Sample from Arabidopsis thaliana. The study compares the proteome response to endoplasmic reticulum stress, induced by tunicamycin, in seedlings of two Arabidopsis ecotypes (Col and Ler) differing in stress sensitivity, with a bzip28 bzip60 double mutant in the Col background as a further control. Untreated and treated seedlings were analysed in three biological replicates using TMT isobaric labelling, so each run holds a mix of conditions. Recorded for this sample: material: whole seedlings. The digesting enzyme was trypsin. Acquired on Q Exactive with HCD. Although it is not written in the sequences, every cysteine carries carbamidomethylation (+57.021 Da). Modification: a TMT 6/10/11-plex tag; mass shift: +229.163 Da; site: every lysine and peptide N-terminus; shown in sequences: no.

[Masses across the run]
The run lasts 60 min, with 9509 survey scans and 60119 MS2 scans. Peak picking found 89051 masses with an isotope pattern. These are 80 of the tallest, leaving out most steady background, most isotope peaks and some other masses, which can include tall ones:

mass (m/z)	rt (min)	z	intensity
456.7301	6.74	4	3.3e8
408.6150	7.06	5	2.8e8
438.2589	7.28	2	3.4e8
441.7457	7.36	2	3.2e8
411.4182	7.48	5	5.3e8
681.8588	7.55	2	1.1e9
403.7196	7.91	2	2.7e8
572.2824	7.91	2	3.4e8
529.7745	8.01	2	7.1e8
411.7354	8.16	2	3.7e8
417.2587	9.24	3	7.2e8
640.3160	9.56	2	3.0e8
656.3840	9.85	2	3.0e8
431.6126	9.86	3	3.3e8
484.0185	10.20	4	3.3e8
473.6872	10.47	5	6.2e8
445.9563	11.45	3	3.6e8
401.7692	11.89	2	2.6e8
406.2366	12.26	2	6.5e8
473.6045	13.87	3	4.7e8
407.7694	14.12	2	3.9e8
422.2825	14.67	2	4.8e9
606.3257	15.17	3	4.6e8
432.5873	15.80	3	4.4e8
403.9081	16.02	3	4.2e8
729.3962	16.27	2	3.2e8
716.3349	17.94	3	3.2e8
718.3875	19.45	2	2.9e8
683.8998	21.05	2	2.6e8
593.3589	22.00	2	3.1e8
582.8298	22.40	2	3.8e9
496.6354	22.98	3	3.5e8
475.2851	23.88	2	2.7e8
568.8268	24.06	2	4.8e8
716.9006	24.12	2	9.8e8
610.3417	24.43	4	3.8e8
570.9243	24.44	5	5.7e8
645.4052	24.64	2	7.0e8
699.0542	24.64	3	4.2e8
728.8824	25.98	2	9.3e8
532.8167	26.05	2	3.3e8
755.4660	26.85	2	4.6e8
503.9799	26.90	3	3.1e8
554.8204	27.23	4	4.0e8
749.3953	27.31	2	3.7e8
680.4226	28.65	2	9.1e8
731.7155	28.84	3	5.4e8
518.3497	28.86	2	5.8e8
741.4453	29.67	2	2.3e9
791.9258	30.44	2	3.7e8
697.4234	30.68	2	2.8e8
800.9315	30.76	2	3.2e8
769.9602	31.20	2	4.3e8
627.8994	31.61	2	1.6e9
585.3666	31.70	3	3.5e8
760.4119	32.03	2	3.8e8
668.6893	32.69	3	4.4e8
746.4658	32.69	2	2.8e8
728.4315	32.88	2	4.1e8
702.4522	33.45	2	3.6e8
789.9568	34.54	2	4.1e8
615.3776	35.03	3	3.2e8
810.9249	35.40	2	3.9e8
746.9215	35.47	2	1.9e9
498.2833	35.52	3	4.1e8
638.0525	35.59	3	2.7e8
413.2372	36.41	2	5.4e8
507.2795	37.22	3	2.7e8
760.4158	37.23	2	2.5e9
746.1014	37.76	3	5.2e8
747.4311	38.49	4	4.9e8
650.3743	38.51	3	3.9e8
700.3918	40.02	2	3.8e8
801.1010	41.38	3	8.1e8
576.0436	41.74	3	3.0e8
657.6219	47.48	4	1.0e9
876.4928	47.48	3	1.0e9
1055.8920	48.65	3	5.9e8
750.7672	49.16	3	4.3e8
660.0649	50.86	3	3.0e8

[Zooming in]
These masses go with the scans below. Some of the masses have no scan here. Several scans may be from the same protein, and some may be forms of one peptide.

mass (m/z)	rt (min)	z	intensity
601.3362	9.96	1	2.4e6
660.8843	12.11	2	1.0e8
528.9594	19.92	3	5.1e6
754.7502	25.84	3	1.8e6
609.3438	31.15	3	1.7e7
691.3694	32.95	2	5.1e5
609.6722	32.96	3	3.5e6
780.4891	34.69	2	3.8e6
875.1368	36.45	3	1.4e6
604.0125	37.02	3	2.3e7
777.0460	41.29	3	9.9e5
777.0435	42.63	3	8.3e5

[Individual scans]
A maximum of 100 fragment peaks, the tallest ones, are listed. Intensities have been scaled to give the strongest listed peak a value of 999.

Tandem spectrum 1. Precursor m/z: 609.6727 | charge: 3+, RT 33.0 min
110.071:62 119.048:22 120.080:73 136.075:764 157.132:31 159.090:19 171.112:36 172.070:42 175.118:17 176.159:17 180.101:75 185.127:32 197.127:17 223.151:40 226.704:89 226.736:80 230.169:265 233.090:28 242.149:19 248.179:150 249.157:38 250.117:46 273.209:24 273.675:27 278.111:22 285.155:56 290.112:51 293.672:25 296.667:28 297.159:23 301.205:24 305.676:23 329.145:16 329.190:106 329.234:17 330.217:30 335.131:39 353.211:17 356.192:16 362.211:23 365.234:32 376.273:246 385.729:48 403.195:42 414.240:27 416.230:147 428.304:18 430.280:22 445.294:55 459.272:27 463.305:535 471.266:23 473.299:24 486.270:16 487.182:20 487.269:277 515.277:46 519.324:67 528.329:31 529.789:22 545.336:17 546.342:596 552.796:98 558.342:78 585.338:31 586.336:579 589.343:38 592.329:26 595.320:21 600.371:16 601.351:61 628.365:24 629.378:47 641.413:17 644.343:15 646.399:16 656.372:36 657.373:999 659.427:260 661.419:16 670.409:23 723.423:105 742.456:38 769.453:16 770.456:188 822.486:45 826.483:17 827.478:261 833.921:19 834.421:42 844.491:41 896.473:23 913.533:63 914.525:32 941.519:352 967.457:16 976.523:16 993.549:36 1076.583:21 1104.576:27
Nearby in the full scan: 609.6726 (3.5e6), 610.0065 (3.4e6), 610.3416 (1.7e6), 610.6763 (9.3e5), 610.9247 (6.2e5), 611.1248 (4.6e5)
Fragment annotation: 136.08 [Imm-Y]; 157.13 [internal-AL-CO]; 171.11 [internal-AV]; 172.07 [internal-GN]; 185.13 [internal-AL]; 223.15 [y2-H2O 2+]; 230.17 [intact tag]; 242.15 [internal-AVA]; 250.12 [internal-NY-CO]; 273.21 [a1]; 273.68 [y3-CH4SO 2+]; 278.11 [internal-NY]; 285.16 [internal-LGN]; 296.67 [y3-H2O 2+]; 297.16 [y3-NH3 2+]; 301.21 [b1]; 305.68 [y3 2+]; 330.22 [y4-CH4SO 2+]; 335.13 [internal-GNY]; 353.21 [y4-H2O 2+]; 356.19 [internal-ALGN]; 362.21 [y4 2+]; 376.27 [y1]; 416.23 [b2]; 445.29 [y2-H2O]; 459.27 [a3]; 463.31 [y2]; 471.27 [y11 3+]; 487.27 [b3]; 546.34 [y3-CH4SO]; 558.34 [a4]; 586.34 [b4]; 592.33 [y3-H2O]; 629.38 [a5]; 657.37 [b5]; 659.43 [y4-CH4SO]; 723.42 [y4]; 742.46 [a6]; 770.46 [b6]; 822.49 [y5-CH4SO]; 827.48 [b7]; 913.53 [a8]; 914.53 [a8 M+1]; 941.52 [b8]; 993.55 [y7-CH4SO]; 1076.58 [a9]; 1104.58 [b9]
Rank 1: AN[Deamidated]AVALGNYLM[Oxidation]SK 99%

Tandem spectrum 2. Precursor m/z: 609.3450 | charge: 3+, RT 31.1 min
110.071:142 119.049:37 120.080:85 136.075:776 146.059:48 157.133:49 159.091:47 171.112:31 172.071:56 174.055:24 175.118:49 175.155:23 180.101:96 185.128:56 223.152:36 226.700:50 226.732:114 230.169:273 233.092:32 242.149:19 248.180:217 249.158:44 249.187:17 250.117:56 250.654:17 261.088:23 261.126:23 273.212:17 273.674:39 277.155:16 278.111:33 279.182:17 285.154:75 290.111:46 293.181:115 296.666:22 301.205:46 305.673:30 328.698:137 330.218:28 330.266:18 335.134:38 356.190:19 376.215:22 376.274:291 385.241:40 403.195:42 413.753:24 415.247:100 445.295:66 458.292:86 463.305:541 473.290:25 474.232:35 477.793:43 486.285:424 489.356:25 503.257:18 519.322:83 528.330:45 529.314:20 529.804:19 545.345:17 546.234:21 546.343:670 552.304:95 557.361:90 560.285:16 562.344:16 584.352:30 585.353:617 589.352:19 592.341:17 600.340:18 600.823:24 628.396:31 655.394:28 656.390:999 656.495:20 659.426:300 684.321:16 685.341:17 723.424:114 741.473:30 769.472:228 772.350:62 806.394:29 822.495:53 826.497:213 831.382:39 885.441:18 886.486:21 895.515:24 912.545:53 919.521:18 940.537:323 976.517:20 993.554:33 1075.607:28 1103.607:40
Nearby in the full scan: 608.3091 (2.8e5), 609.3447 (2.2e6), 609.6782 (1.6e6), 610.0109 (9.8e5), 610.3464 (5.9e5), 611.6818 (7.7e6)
Compared with scan 1, the neutral mass is about 0.98 Da lighter. Shared peaks include scan 1's b1, y1, y2, y3 2+ and y4. Moved by the same mass: scan 1's b2 to 415.25, b3 to 486.29, b4 to 585.35, b5 to 656.39, b6 to 769.47.
Fragment annotation: 136.08 [Imm-Y]; 157.13 [internal-AL-CO]; 171.11 [internal-AV]; 172.07 [internal-GN]; 185.13 [internal-AL]; 223.15 [y2-H2O 2+]; 230.17 [intact tag]; 242.15 [internal-AVA]; 249.16 [internal-YL-CO]; 250.12 [internal-NY-CO]; 261.13 [internal-LM[Oxidation]]; 273.21 [a1]; 273.67 [y3-CH4SO 2+]; 277.16 [internal-YL]; 278.11 [internal-NY]; 285.15 [internal-NAV]; 296.67 [y3-H2O 2+]; 301.21 [b1]; 305.67 [y3 2+]; 335.13 [internal-GNY]; 356.19 [internal-NAVA]; 376.27 [y1]; 415.25 [b2]; 445.30 [y2-H2O]; 458.29 [a3]; 463.31 [y2]; 486.29 [b3]; 546.34 [y3-CH4SO]; 557.36 [a4]; 585.35 [b4]; 628.40 [a5]; 656.39 [b5]; 659.43 [y4-CH4SO]; 723.42 [y4]; 741.47 [a6]; 769.47 [b6]; 822.50 [y5-CH4SO]; 826.50 [b7]; 886.49 [y5]; 912.55 [a8]; 940.54 [b8]; 993.55 [y7-CH4SO]; 1075.61 [a9]; 1103.61 [b9]
Rank 1: ANAVALGNYLM[Oxidation]SK 99%

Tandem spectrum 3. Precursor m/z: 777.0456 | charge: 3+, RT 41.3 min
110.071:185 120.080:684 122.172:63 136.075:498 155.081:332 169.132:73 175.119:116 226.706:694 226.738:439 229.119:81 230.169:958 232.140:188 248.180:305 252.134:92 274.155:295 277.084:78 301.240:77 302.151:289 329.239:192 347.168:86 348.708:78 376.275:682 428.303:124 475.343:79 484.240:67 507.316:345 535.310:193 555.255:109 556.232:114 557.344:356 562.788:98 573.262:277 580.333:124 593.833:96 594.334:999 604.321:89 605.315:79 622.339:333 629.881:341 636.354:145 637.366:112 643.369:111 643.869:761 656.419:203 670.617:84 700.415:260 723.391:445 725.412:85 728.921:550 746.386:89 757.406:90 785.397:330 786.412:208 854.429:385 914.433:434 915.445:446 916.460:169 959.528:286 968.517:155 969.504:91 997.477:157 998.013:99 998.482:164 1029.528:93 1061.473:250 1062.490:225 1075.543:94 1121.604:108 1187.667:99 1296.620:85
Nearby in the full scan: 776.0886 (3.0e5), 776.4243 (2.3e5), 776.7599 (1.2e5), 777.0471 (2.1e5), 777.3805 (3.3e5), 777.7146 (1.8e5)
Fragment annotation: 120.08 [Imm-F]; 136.08 [Imm-Y]; 230.17 [intact tag]; 302.15 [internal-PGF]; 376.28 [y1]; 507.32 [y2]; 535.31 [b3]; 604.32 [b4-H2O]; 622.34 [b4]; 636.35 [y3]; 637.37 [y3 M+1]; 723.39 [y4]; 757.41 [a5]; 785.40 [b5]; 786.41 [b5 M+1]; 854.43 [y5]; 914.43 [b6]; 915.45 [b6 M+1]; 916.46 [b6 M+2]; 997.48 [b7-CH4SO]; 998.48 [b7-CH4SO M+1]; 1061.47 [b7]; 1062.49 [b7 M+1]
Rank 1: FSASYEM[Oxidation]PGFLMSEMK 99%

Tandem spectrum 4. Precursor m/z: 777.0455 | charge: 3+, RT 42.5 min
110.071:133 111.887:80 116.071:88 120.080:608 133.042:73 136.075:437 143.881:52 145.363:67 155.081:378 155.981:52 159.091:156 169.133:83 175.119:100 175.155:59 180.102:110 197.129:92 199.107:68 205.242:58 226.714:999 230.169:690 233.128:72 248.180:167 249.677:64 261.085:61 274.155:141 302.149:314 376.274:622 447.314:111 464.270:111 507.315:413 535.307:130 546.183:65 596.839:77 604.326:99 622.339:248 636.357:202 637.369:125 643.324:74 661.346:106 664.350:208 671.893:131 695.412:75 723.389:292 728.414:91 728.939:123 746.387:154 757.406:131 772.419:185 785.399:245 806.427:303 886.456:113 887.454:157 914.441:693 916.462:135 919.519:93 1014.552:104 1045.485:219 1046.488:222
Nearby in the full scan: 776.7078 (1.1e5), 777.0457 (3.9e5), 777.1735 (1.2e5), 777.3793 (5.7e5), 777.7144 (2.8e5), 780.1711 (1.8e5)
Same precursor as scan 3. A modification may sit on another residue here, which would move the fragments between the two sites. Recurring here: scan 3's b3, b4, b5, b6, y1, y2, y3 and y4.
Fragment annotation: 120.08 [Imm-F]; 136.08 [Imm-Y]; 230.17 [intact tag]; 302.15 [internal-PGF]; 376.27 [y1]; 464.27 [b2]; 507.32 [y2]; 535.31 [b3]; 604.33 [b4-H2O]; 622.34 [b4]; 636.36 [y3]; 637.37 [y3 M+1]; 723.39 [y4]; 757.41 [a5]; 785.40 [b5]; 806.43 [y5-CH4SO]; 886.46 [a6]; 914.44 [b6]; 919.52 [y6-CH4SO]; 1045.49 [b7]; 1046.49 [b7 M+1]
Rank 1: FSASYEMPGFLM[Oxidation]SEMK 95%

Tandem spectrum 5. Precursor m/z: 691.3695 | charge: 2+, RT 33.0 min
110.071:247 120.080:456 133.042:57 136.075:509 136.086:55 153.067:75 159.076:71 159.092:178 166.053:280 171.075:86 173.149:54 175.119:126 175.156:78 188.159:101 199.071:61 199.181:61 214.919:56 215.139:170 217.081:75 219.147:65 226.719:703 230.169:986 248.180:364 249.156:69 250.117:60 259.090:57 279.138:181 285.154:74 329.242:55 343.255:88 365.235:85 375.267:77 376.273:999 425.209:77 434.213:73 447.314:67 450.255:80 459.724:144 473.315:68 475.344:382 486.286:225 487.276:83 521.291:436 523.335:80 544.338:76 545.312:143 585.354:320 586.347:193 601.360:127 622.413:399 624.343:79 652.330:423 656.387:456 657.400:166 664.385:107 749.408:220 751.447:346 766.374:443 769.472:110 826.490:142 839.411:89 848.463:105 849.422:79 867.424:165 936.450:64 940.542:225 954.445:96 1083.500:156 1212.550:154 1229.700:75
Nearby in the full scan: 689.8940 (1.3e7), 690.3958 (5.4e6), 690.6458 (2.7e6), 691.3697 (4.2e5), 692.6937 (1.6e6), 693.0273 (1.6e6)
Compared with scan 2, this peptide measures about 444.29 Da lighter. Recurring here: scan 2's b3, b4, b5, b6, b7 and b8. Moved by the same mass: that scan's y4 to 279.14 (y2 here).
Fragment annotation: 136.08 [Imm-Y]; 166.05 [y1]; 215.14 [y2-CH4SO]; 230.17 [intact tag]; 279.14 [y2]; 285.15 [internal-NAV]; 486.29 [b3]; 585.35 [b4]; 656.39 [b5]; 657.40 [b5 M+1]; 751.45 [b6-H2O]; 769.47 [b6]; 826.49 [b7]; 940.54 [b8]
Rank 1: ANAVALGNYLM[Oxidation] 99%

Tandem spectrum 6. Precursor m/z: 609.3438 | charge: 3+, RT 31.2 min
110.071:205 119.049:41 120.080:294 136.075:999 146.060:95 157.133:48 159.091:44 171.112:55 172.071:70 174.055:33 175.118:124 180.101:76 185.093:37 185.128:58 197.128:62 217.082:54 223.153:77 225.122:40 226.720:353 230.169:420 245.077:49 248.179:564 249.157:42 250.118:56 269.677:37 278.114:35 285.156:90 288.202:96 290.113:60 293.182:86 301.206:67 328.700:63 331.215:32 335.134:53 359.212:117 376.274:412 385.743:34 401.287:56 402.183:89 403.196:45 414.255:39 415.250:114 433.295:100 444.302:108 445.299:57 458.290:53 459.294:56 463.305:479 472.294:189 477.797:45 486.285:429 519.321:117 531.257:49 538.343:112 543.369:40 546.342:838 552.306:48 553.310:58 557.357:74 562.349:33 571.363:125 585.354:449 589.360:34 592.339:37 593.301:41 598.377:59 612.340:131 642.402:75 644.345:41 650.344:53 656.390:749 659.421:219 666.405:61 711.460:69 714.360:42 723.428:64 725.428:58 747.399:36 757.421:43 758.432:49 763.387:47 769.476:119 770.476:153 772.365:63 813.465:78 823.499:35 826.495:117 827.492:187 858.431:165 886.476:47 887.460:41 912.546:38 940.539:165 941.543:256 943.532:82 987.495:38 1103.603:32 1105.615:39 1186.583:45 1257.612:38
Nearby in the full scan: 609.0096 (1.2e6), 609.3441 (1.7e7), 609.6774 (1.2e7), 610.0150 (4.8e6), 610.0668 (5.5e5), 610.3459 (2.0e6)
Same precursor as scan 2 and at about the same time. Shared peaks include scan 2's b5, b6, b7, b8, b9, y1, y2 and y4.
Fragment annotation: 136.08 [Imm-Y]; 223.15 [y2-H2O 2+]; 230.17 [intact tag]; 285.16 [internal-NAV]; 301.21 [b1]; 335.13 [internal-GNY]; 376.27 [y1]; 415.25 [b2]; 445.30 [y2-H2O]; 458.29 [a3]; 463.31 [y2]; 486.29 [b3]; 546.34 [y3-CH4SO]; 557.36 [a4]; 585.35 [b4]; 592.34 [y3-H2O]; 612.34 [y9-H2O 2+]; 656.39 [b5]; 659.42 [y4-CH4SO]; 723.43 [y4]; 769.48 [b6]; 826.50 [b7]; 912.55 [a8]; 940.54 [b8]; 1103.60 [b9]
Rank 1: ANAVALGNYLM[Oxidation]SK 99%

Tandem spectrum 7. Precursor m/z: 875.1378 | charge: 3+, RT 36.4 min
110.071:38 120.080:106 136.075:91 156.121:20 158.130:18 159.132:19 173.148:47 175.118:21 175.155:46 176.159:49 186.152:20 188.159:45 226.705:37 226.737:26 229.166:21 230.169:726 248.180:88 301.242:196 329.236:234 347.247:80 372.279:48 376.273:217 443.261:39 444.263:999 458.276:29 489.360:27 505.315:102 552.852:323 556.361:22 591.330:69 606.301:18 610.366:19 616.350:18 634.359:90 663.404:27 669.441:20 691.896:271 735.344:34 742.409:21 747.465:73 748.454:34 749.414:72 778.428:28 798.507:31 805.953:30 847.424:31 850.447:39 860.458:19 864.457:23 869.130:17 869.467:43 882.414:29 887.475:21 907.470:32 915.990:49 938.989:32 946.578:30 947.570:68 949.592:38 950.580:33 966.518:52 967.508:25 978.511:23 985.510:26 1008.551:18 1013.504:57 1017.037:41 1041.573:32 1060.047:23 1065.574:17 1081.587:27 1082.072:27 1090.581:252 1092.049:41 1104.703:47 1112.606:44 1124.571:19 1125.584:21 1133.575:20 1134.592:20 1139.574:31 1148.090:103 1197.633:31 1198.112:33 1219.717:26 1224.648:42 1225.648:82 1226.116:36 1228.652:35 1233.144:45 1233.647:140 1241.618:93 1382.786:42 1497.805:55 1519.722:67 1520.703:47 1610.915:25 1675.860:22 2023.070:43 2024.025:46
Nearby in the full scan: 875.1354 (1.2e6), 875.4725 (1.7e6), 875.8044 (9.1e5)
Fragment annotation: 120.08 [Imm-F]; 136.08 [Imm-Y]; 230.17 [intact tag]; 301.24 [a1]; 329.24 [b1]; 376.27 [y1]; 444.26 [b2]; 505.32 [y2]; 552.85 [y5 2+]; 591.33 [b3]; 610.37 [y6 2+]; 616.35 [y3-H2O]; 634.36 [y3]; 691.90 [y7 2+]; 749.41 [y8 2+]; 805.95 [y9 2+]; 850.45 [b6]; 869.13 [parent-H2O 3+]; 869.47 [parent-NH3 3+]; 887.48 [y10 2+]; 907.47 [y11-NH3 2+]; 915.99 [y11 2+]; 938.99 [b12 2+]; 966.52 [y12 2+]; 985.51 [a7]; 1013.50 [b7]; 1017.04 [y13 2+]; 1060.05 [b14 2+]; 1082.07 [y14-NH3 2+]; 1090.58 [y14 2+]; 1104.70 [y5]; 1124.57 [b15 2+]; 1139.57 [y15-NH3 2+]; 1148.09 [y15 2+]; 1219.72 [y6]; 1241.62 [b9]; 1382.79 [y7]; 1497.81 [y8]; 1519.72 [b11]; 1520.70 [b11 M+1]; 1610.92 [y9]
Rank 1: VN[Deamidated]FTTGYIDYDKLEEK 99%

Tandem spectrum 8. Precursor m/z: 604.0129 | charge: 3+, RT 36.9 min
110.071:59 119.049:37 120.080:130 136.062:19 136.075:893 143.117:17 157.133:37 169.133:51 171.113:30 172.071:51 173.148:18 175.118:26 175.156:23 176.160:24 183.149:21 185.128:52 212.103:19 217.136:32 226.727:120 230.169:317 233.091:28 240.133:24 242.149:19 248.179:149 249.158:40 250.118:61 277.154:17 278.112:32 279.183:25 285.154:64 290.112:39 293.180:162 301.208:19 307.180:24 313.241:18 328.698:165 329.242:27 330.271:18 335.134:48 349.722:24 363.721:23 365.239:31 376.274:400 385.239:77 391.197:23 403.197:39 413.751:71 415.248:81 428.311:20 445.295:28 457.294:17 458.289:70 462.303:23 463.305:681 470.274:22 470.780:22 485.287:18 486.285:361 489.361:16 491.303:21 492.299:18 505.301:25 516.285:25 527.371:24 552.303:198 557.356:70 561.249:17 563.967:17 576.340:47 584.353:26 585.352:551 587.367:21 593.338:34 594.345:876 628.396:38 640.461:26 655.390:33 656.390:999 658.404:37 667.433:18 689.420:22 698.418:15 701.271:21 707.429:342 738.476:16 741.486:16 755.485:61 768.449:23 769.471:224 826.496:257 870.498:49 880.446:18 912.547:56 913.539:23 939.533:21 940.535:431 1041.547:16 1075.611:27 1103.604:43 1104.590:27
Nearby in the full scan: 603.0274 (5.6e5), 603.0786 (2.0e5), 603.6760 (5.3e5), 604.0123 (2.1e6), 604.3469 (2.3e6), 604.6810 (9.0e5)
Relative to scan 6, this peptide measures about 15.99 Da lighter. Recurring here: that scan's b4, b5, b6, b7, b8, b9, y1 and y2. Shifted by that mass: scan 6's y4 to 707.43.
Fragment annotation: 136.08 [Imm-Y]; 143.12 [internal-AV-CO]; 157.13 [internal-AL-CO]; 171.11 [internal-AV]; 172.07 [internal-GN]; 185.13 [internal-AL]; 230.17 [intact tag]; 242.15 [internal-AVA]; 249.16 [internal-YL-CO]; 250.12 [internal-NY-CO]; 277.15 [internal-YL]; 278.11 [internal-NY]; 285.15 [internal-NAV]; 301.21 [b1]; 335.13 [internal-GNY]; 376.27 [y1]; 391.20 [internal-NYL]; 415.25 [b2]; 445.30 [y2-H2O]; 458.29 [a3]; 463.31 [y2]; 486.29 [b3]; 557.36 [a4]; 576.34 [y3-H2O]; 585.35 [b4]; 594.35 [y3]; 628.40 [a5]; 656.39 [b5]; 689.42 [y4-H2O]; 707.43 [y4]; 741.49 [a6]; 769.47 [b6]; 826.50 [b7]; 870.50 [y5]; 912.55 [a8]; 913.54 [a8 M+1]; 940.54 [b8]; 1041.55 [y7]; 1075.61 [a9]; 1103.60 [b9]; 1104.59 [b9 M+1]
Rank 1: ANAVALGNYLMSK 99%

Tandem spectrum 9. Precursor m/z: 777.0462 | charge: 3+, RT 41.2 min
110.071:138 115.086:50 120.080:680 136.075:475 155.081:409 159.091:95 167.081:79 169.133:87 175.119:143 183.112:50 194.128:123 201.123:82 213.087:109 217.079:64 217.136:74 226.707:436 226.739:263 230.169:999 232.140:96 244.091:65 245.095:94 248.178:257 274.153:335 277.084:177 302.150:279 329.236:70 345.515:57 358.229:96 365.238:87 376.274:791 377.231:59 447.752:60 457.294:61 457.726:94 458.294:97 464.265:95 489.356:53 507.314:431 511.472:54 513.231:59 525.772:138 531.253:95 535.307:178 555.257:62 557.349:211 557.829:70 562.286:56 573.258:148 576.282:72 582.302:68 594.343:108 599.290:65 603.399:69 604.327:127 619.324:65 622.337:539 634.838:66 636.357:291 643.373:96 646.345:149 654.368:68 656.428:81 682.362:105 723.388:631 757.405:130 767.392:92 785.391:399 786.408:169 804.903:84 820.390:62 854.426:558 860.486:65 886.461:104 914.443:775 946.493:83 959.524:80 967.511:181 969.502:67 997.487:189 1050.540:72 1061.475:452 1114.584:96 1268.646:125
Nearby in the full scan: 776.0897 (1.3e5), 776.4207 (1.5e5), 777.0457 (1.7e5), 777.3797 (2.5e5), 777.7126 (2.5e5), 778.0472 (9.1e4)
The same precursor as scan 3 and at about the same time. Recurring here: scan 3's b5, b6, b7, y1, y2, y3, y4 and y5.
Fragment annotation: 120.08 [Imm-F]; 136.08 [Imm-Y]; 155.08 [internal-PG]; 217.08 [internal-SE]; 230.17 [intact tag]; 245.10 [internal-M[Oxidation]P]; 277.08 [internal-EM[Oxidation]]; 302.15 [internal-PGF]; 376.27 [y1]; 464.27 [b2]; 507.31 [y2]; 535.31 [b3]; 594.34 [a4]; 604.33 [b4-H2O]; 619.32 [y3-NH3]; 622.34 [b4]; 636.36 [y3]; 723.39 [y4]; 757.41 [a5]; 767.39 [b5-H2O]; 785.39 [b5]; 786.41 [b5 M+1]; 854.43 [y5]; 914.44 [b6]; 967.51 [y6]; 997.49 [b7-CH4SO]; 1061.48 [b7]; 1114.58 [y7]; 1268.65 [y9]
Rank 1: FSASYEM[Oxidation]PGFLMSEMK 99%

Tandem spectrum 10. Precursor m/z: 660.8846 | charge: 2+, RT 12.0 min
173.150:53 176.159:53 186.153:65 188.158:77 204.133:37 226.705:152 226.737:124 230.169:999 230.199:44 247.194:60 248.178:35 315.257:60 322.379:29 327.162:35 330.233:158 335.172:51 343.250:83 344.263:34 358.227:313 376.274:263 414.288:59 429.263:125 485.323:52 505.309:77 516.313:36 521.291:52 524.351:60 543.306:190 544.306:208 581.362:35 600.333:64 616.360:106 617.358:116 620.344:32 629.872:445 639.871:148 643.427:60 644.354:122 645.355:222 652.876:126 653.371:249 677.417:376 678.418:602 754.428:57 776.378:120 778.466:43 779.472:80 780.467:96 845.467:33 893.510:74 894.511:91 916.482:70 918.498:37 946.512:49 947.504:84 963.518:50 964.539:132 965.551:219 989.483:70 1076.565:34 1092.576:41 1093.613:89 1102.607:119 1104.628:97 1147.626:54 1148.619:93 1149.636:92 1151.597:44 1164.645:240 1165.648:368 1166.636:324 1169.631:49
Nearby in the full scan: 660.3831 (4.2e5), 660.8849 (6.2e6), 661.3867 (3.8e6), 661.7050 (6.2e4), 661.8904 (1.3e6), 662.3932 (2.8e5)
Fragment annotation: 230.17 [intact tag]; 330.23 [a1]; 358.23 [b1]; 376.27 [y1]; 429.26 [b2]; 543.31 [b3]; 616.36 [a4]; 644.35 [b4]; 677.42 [y4]; 778.47 [y5]; 946.51 [y7-NH3]
Rank 1: QANTPGFK 99%

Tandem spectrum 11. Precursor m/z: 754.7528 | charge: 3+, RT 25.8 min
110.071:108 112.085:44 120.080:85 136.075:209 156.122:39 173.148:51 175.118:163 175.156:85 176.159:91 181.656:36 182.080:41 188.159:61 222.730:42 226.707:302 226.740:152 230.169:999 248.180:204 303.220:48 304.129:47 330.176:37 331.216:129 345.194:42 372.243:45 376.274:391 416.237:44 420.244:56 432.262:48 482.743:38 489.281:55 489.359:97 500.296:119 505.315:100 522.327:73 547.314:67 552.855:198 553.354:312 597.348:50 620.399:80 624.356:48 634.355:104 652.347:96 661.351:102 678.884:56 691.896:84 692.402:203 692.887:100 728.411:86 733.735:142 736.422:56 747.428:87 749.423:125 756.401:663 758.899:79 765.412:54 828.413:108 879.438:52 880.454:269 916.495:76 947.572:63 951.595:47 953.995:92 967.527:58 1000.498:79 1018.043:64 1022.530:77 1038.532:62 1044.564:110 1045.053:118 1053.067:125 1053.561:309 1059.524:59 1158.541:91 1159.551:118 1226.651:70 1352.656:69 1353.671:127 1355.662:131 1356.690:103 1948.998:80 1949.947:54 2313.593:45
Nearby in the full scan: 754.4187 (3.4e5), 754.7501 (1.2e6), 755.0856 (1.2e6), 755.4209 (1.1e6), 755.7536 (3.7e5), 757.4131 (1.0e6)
Relative to scan 7, the neutral mass is about 361.15 Da lighter. Shared peaks include scan 7's y1, y2, y3, y5 2+, y7 2+ and y8 2+. Moved by the same mass: that scan's b6 to 489.28 (b3 here), b7 to 652.35 (b4 here), b9 to 880.45 (b6 here).
Fragment annotation: 136.08 [Imm-Y]; 230.17 [intact tag]; 303.22 [a1]; 331.22 [b1]; 376.27 [y1]; 432.26 [b2]; 489.28 [b3]; 505.32 [y2]; 552.86 [y5 2+]; 624.36 [a4]; 634.36 [y3]; 652.35 [b4]; 691.90 [y7 2+]; 747.43 [y4]; 749.42 [y8 2+]; 765.41 [b5]; 880.45 [b6]; 1158.54 [b8]; 1159.55 [b8 M+1]
Rank 1: TTGYIDYDKLEEK 99%

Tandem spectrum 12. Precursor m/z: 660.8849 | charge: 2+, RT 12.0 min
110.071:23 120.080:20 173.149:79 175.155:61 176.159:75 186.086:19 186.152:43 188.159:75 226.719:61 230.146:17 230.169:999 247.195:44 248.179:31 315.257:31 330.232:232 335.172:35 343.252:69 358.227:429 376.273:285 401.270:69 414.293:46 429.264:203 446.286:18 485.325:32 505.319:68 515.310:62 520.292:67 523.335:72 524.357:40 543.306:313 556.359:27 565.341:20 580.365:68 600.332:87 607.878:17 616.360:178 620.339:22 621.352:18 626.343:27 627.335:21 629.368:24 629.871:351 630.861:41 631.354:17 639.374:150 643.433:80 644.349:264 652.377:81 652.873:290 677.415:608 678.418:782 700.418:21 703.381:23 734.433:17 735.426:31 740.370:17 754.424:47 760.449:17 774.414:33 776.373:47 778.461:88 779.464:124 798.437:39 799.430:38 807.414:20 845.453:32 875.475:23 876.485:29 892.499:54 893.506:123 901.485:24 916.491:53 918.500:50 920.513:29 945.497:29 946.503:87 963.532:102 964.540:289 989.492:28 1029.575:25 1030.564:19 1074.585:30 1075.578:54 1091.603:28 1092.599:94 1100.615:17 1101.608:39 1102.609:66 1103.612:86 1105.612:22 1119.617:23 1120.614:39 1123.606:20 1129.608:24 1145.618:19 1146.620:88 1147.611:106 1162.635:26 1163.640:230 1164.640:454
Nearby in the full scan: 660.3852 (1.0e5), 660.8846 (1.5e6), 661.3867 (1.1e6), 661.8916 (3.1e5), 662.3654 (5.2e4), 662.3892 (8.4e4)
The same precursor as scan 10 and at about the same time. Recurring here: scan 10's b1, b2, b3, b4, y1, y4 and y5.
Fragment annotation: 120.08 [Imm-F]; 230.17 [intact tag]; 330.23 [a1]; 358.23 [b1]; 376.27 [y1]; 401.27 [a2]; 429.26 [b2]; 515.31 [a3]; 523.34 [y2]; 543.31 [b3]; 580.37 [y3]; 616.36 [a4]; 626.34 [b4-H2O]; 627.34 [b4-NH3]; 644.35 [b4]; 652.38 [parent-NH3 2+]; 677.42 [y4]; 760.45 [y5-H2O]; 778.46 [y5]; 798.44 [b6]; 799.43 [b6 M+1]; 875.48 [y6-NH3]; 892.50 [y6]; 945.50 [b7]; 946.50 [y7-NH3]; 963.53 [y7]
Rank 1: QANTPGFK 99%

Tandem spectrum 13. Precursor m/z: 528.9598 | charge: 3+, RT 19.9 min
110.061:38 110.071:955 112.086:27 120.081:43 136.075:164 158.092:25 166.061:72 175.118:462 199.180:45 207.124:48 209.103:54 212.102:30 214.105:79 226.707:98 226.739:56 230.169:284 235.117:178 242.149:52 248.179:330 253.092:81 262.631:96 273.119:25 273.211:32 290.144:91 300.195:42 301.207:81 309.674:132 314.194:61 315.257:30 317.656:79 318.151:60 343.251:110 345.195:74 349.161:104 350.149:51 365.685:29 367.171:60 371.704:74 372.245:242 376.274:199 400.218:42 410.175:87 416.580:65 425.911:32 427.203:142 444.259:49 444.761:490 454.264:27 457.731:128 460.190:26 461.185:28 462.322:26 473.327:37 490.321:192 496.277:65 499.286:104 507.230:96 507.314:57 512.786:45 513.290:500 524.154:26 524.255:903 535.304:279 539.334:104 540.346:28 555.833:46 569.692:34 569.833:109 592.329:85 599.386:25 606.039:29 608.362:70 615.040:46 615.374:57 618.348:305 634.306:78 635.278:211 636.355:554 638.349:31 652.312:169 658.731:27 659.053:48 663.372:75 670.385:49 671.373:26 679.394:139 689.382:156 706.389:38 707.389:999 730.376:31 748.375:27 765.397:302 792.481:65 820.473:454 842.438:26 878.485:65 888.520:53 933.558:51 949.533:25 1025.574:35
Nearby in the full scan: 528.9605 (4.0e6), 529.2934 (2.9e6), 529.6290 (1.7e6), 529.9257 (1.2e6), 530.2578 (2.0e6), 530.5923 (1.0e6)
Fragment annotation: 110.07 [Imm-H]; 112.09 [Imm-R-NH3]; 136.08 [Imm-Y]; 158.09 [y1-NH3]; 175.12 [y1]; 207.12 [internal-PH-CO]; 214.11 [y3 2+]; 230.17 [intact tag]; 235.12 [internal-PH]; 242.15 [internal-LQ]; 253.09 [internal-HD]; 262.63 [y4 2+]; 273.12 [y2-NH3]; 273.21 [a1]; 290.14 [y2]; 301.21 [b1]; 317.66 [y5-H2O 2+]; 350.15 [internal-PHD]; 372.25 [b2]; 410.18 [y3-NH3]; 427.20 [y3]; 507.23 [y4-NH3]; 507.31 [a3]; 524.26 [y4]; 535.30 [b3]; 608.36 [a4]; 618.35 [b4-H2O]; 634.31 [y5-H2O]; 636.36 [b4]; 652.31 [y5]; 679.39 [a5]; 689.38 [b5-H2O]; 707.39 [b5]; 748.38 [y6-NH3]; 765.40 [y6]; 792.48 [a6]; 820.47 [b6]; 878.49 [y7]; 933.56 [b7]
Rank 1: AAYTALLQPHDR 99%

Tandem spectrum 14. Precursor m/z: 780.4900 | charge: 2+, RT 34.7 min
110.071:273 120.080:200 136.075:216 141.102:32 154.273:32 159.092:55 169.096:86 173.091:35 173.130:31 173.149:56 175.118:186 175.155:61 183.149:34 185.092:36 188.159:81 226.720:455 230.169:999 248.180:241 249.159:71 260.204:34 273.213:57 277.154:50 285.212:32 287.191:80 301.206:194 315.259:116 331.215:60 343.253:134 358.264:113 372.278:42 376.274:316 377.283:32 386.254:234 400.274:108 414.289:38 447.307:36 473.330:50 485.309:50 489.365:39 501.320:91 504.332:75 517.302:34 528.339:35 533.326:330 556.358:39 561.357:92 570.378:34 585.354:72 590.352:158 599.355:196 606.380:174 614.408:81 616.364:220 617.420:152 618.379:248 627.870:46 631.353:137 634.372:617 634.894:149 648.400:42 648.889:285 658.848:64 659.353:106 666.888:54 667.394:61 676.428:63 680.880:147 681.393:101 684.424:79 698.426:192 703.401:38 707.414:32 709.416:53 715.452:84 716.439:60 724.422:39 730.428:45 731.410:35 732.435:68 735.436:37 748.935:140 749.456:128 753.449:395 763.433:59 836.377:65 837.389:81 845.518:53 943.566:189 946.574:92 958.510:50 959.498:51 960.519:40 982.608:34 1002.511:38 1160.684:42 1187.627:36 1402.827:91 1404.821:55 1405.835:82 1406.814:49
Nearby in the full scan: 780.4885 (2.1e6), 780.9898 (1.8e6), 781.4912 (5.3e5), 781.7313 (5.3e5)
Fragment annotation: 230.17 [intact tag]; 273.21 [a1]; 301.21 [b1]; 358.26 [y1-H2O]; 372.28 [a2]; 376.27 [y1]; 377.28 [y1 M+1]; 400.27 [b2]; 473.33 [a3]; 501.32 [b3]; 504.33 [y2]; 614.41 [b4]; 617.42 [y3]; 715.45 [b5]; 732.44 [y4]; 845.52 [y5]; 943.57 [b7]; 946.57 [y6]
Rank 1: AVTLTLDIQK 90%

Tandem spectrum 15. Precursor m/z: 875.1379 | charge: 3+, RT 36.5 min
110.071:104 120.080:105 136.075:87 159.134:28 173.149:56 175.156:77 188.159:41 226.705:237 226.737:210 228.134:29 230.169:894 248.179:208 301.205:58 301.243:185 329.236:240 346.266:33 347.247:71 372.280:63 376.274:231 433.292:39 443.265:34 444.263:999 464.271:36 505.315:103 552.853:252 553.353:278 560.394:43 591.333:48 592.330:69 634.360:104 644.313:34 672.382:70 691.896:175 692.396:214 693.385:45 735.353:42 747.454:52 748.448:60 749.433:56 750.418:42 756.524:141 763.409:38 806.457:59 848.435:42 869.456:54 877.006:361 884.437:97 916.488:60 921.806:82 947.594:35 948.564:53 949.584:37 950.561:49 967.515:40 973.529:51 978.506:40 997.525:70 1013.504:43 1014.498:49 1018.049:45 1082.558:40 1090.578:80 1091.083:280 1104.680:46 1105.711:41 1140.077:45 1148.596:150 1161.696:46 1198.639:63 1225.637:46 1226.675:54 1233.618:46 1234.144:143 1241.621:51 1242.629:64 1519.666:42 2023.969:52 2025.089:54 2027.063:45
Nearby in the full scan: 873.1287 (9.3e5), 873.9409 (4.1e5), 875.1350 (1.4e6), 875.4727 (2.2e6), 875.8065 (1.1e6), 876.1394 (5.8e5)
Same precursor as scan 7 and at about the same time. Shared peaks include scan 7's b7, b9, y1, y2, y3, y5 2+, y7 2+ and y14 2+.
Fragment annotation: 120.08 [Imm-F]; 136.08 [Imm-Y]; 230.17 [intact tag]; 301.24 [a1]; 329.24 [b1]; 376.27 [y1]; 444.26 [b2]; 505.32 [y2]; 552.85 [y5 2+]; 553.35 [y5 2+ M+1]; 591.33 [b3]; 634.36 [y3]; 691.90 [y7 2+]; 692.40 [y7 2+ M+1]; 747.45 [y4]; 749.43 [internal-YDKL]; 869.46 [parent-NH3 3+]; 1013.50 [b7]; 1014.50 [b7 M+1]; 1090.58 [y14 2+]; 1241.62 [b9]; 1242.63 [b9 M+1]
Rank 1: VN[Deamidated]FTTGYIDYDKLEEK 99%

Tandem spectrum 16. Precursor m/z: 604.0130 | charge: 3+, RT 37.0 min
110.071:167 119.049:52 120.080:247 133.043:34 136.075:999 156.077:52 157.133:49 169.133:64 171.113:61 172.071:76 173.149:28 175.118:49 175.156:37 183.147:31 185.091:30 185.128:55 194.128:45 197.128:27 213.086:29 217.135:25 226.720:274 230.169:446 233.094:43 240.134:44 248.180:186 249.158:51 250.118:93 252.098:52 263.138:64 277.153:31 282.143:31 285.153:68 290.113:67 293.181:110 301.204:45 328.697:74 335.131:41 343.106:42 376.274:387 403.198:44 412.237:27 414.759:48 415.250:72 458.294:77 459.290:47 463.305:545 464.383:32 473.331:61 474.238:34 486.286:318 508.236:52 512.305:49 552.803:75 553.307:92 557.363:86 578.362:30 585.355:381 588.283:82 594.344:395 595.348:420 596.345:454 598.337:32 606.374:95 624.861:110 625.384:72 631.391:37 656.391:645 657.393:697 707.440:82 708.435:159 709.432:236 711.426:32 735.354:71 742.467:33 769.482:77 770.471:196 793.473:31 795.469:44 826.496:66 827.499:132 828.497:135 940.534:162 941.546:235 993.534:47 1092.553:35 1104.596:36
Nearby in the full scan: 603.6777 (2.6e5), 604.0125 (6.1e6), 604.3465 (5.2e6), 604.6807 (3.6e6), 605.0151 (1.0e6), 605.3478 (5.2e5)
The same precursor as scan 8 and at about the same time. Shared peaks include scan 8's b5, b6, b7, b8, y1, y2, y3 and y4.
Fragment annotation: 136.08 [Imm-Y]; 230.17 [intact tag]; 285.15 [internal-NAV]; 301.20 [b1]; 335.13 [internal-GNY]; 376.27 [y1]; 415.25 [b2]; 458.29 [a3]; 459.29 [a3 M+1]; 463.31 [y2]; 486.29 [b3]; 557.36 [a4]; 585.36 [b4]; 594.34 [y3]; 598.34 [parent-NH3 3+]; 656.39 [b5]; 707.44 [y4]; 769.48 [b6]; 826.50 [b7]; 940.53 [b8]
Rank 1: ANAVALGNYLMSK 99%

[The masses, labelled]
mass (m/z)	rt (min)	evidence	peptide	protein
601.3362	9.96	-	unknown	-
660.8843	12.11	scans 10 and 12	QANTPGFK	SHM4
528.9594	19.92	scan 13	AAYTALLQPHDR	SHM4 (or a close relative)
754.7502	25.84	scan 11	TTGYIDYDKLEEK	SHM4
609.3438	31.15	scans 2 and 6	ANAVALGNYLM[Oxidation]SK	SHM4
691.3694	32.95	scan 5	ANAVALGNYLM[Oxidation]	SHM4
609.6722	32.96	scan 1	AN[Deamidated]AVALGNYLM[Oxidation]SK	SHM4
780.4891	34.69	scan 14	AVTLTLDIQK	SHM4
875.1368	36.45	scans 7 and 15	VN[Deamidated]FTTGYIDYDKLEEK	SHM4
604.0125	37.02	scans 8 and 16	ANAVALGNYLMSK	SHM4
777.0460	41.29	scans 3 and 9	FSASYEM[Oxidation]PGFLMSEMK	SHM4
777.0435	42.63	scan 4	FSASYEMPGFLM[Oxidation]SEMK	SHM4

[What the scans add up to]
- Scans 1, 2, 3, 4, 5, 6, 7, 8, 9, 10, 11, 12, 13, 14, 15 and 16: 8 peptides of Serine hydroxymethyltransferase 4 (SHM4, O23254). These scans cover residues 112-123, 161-176, 305-312, 320-332, 415-424 and 453-468 of its 471 residues. 1 of the peptides could also come from a close relative.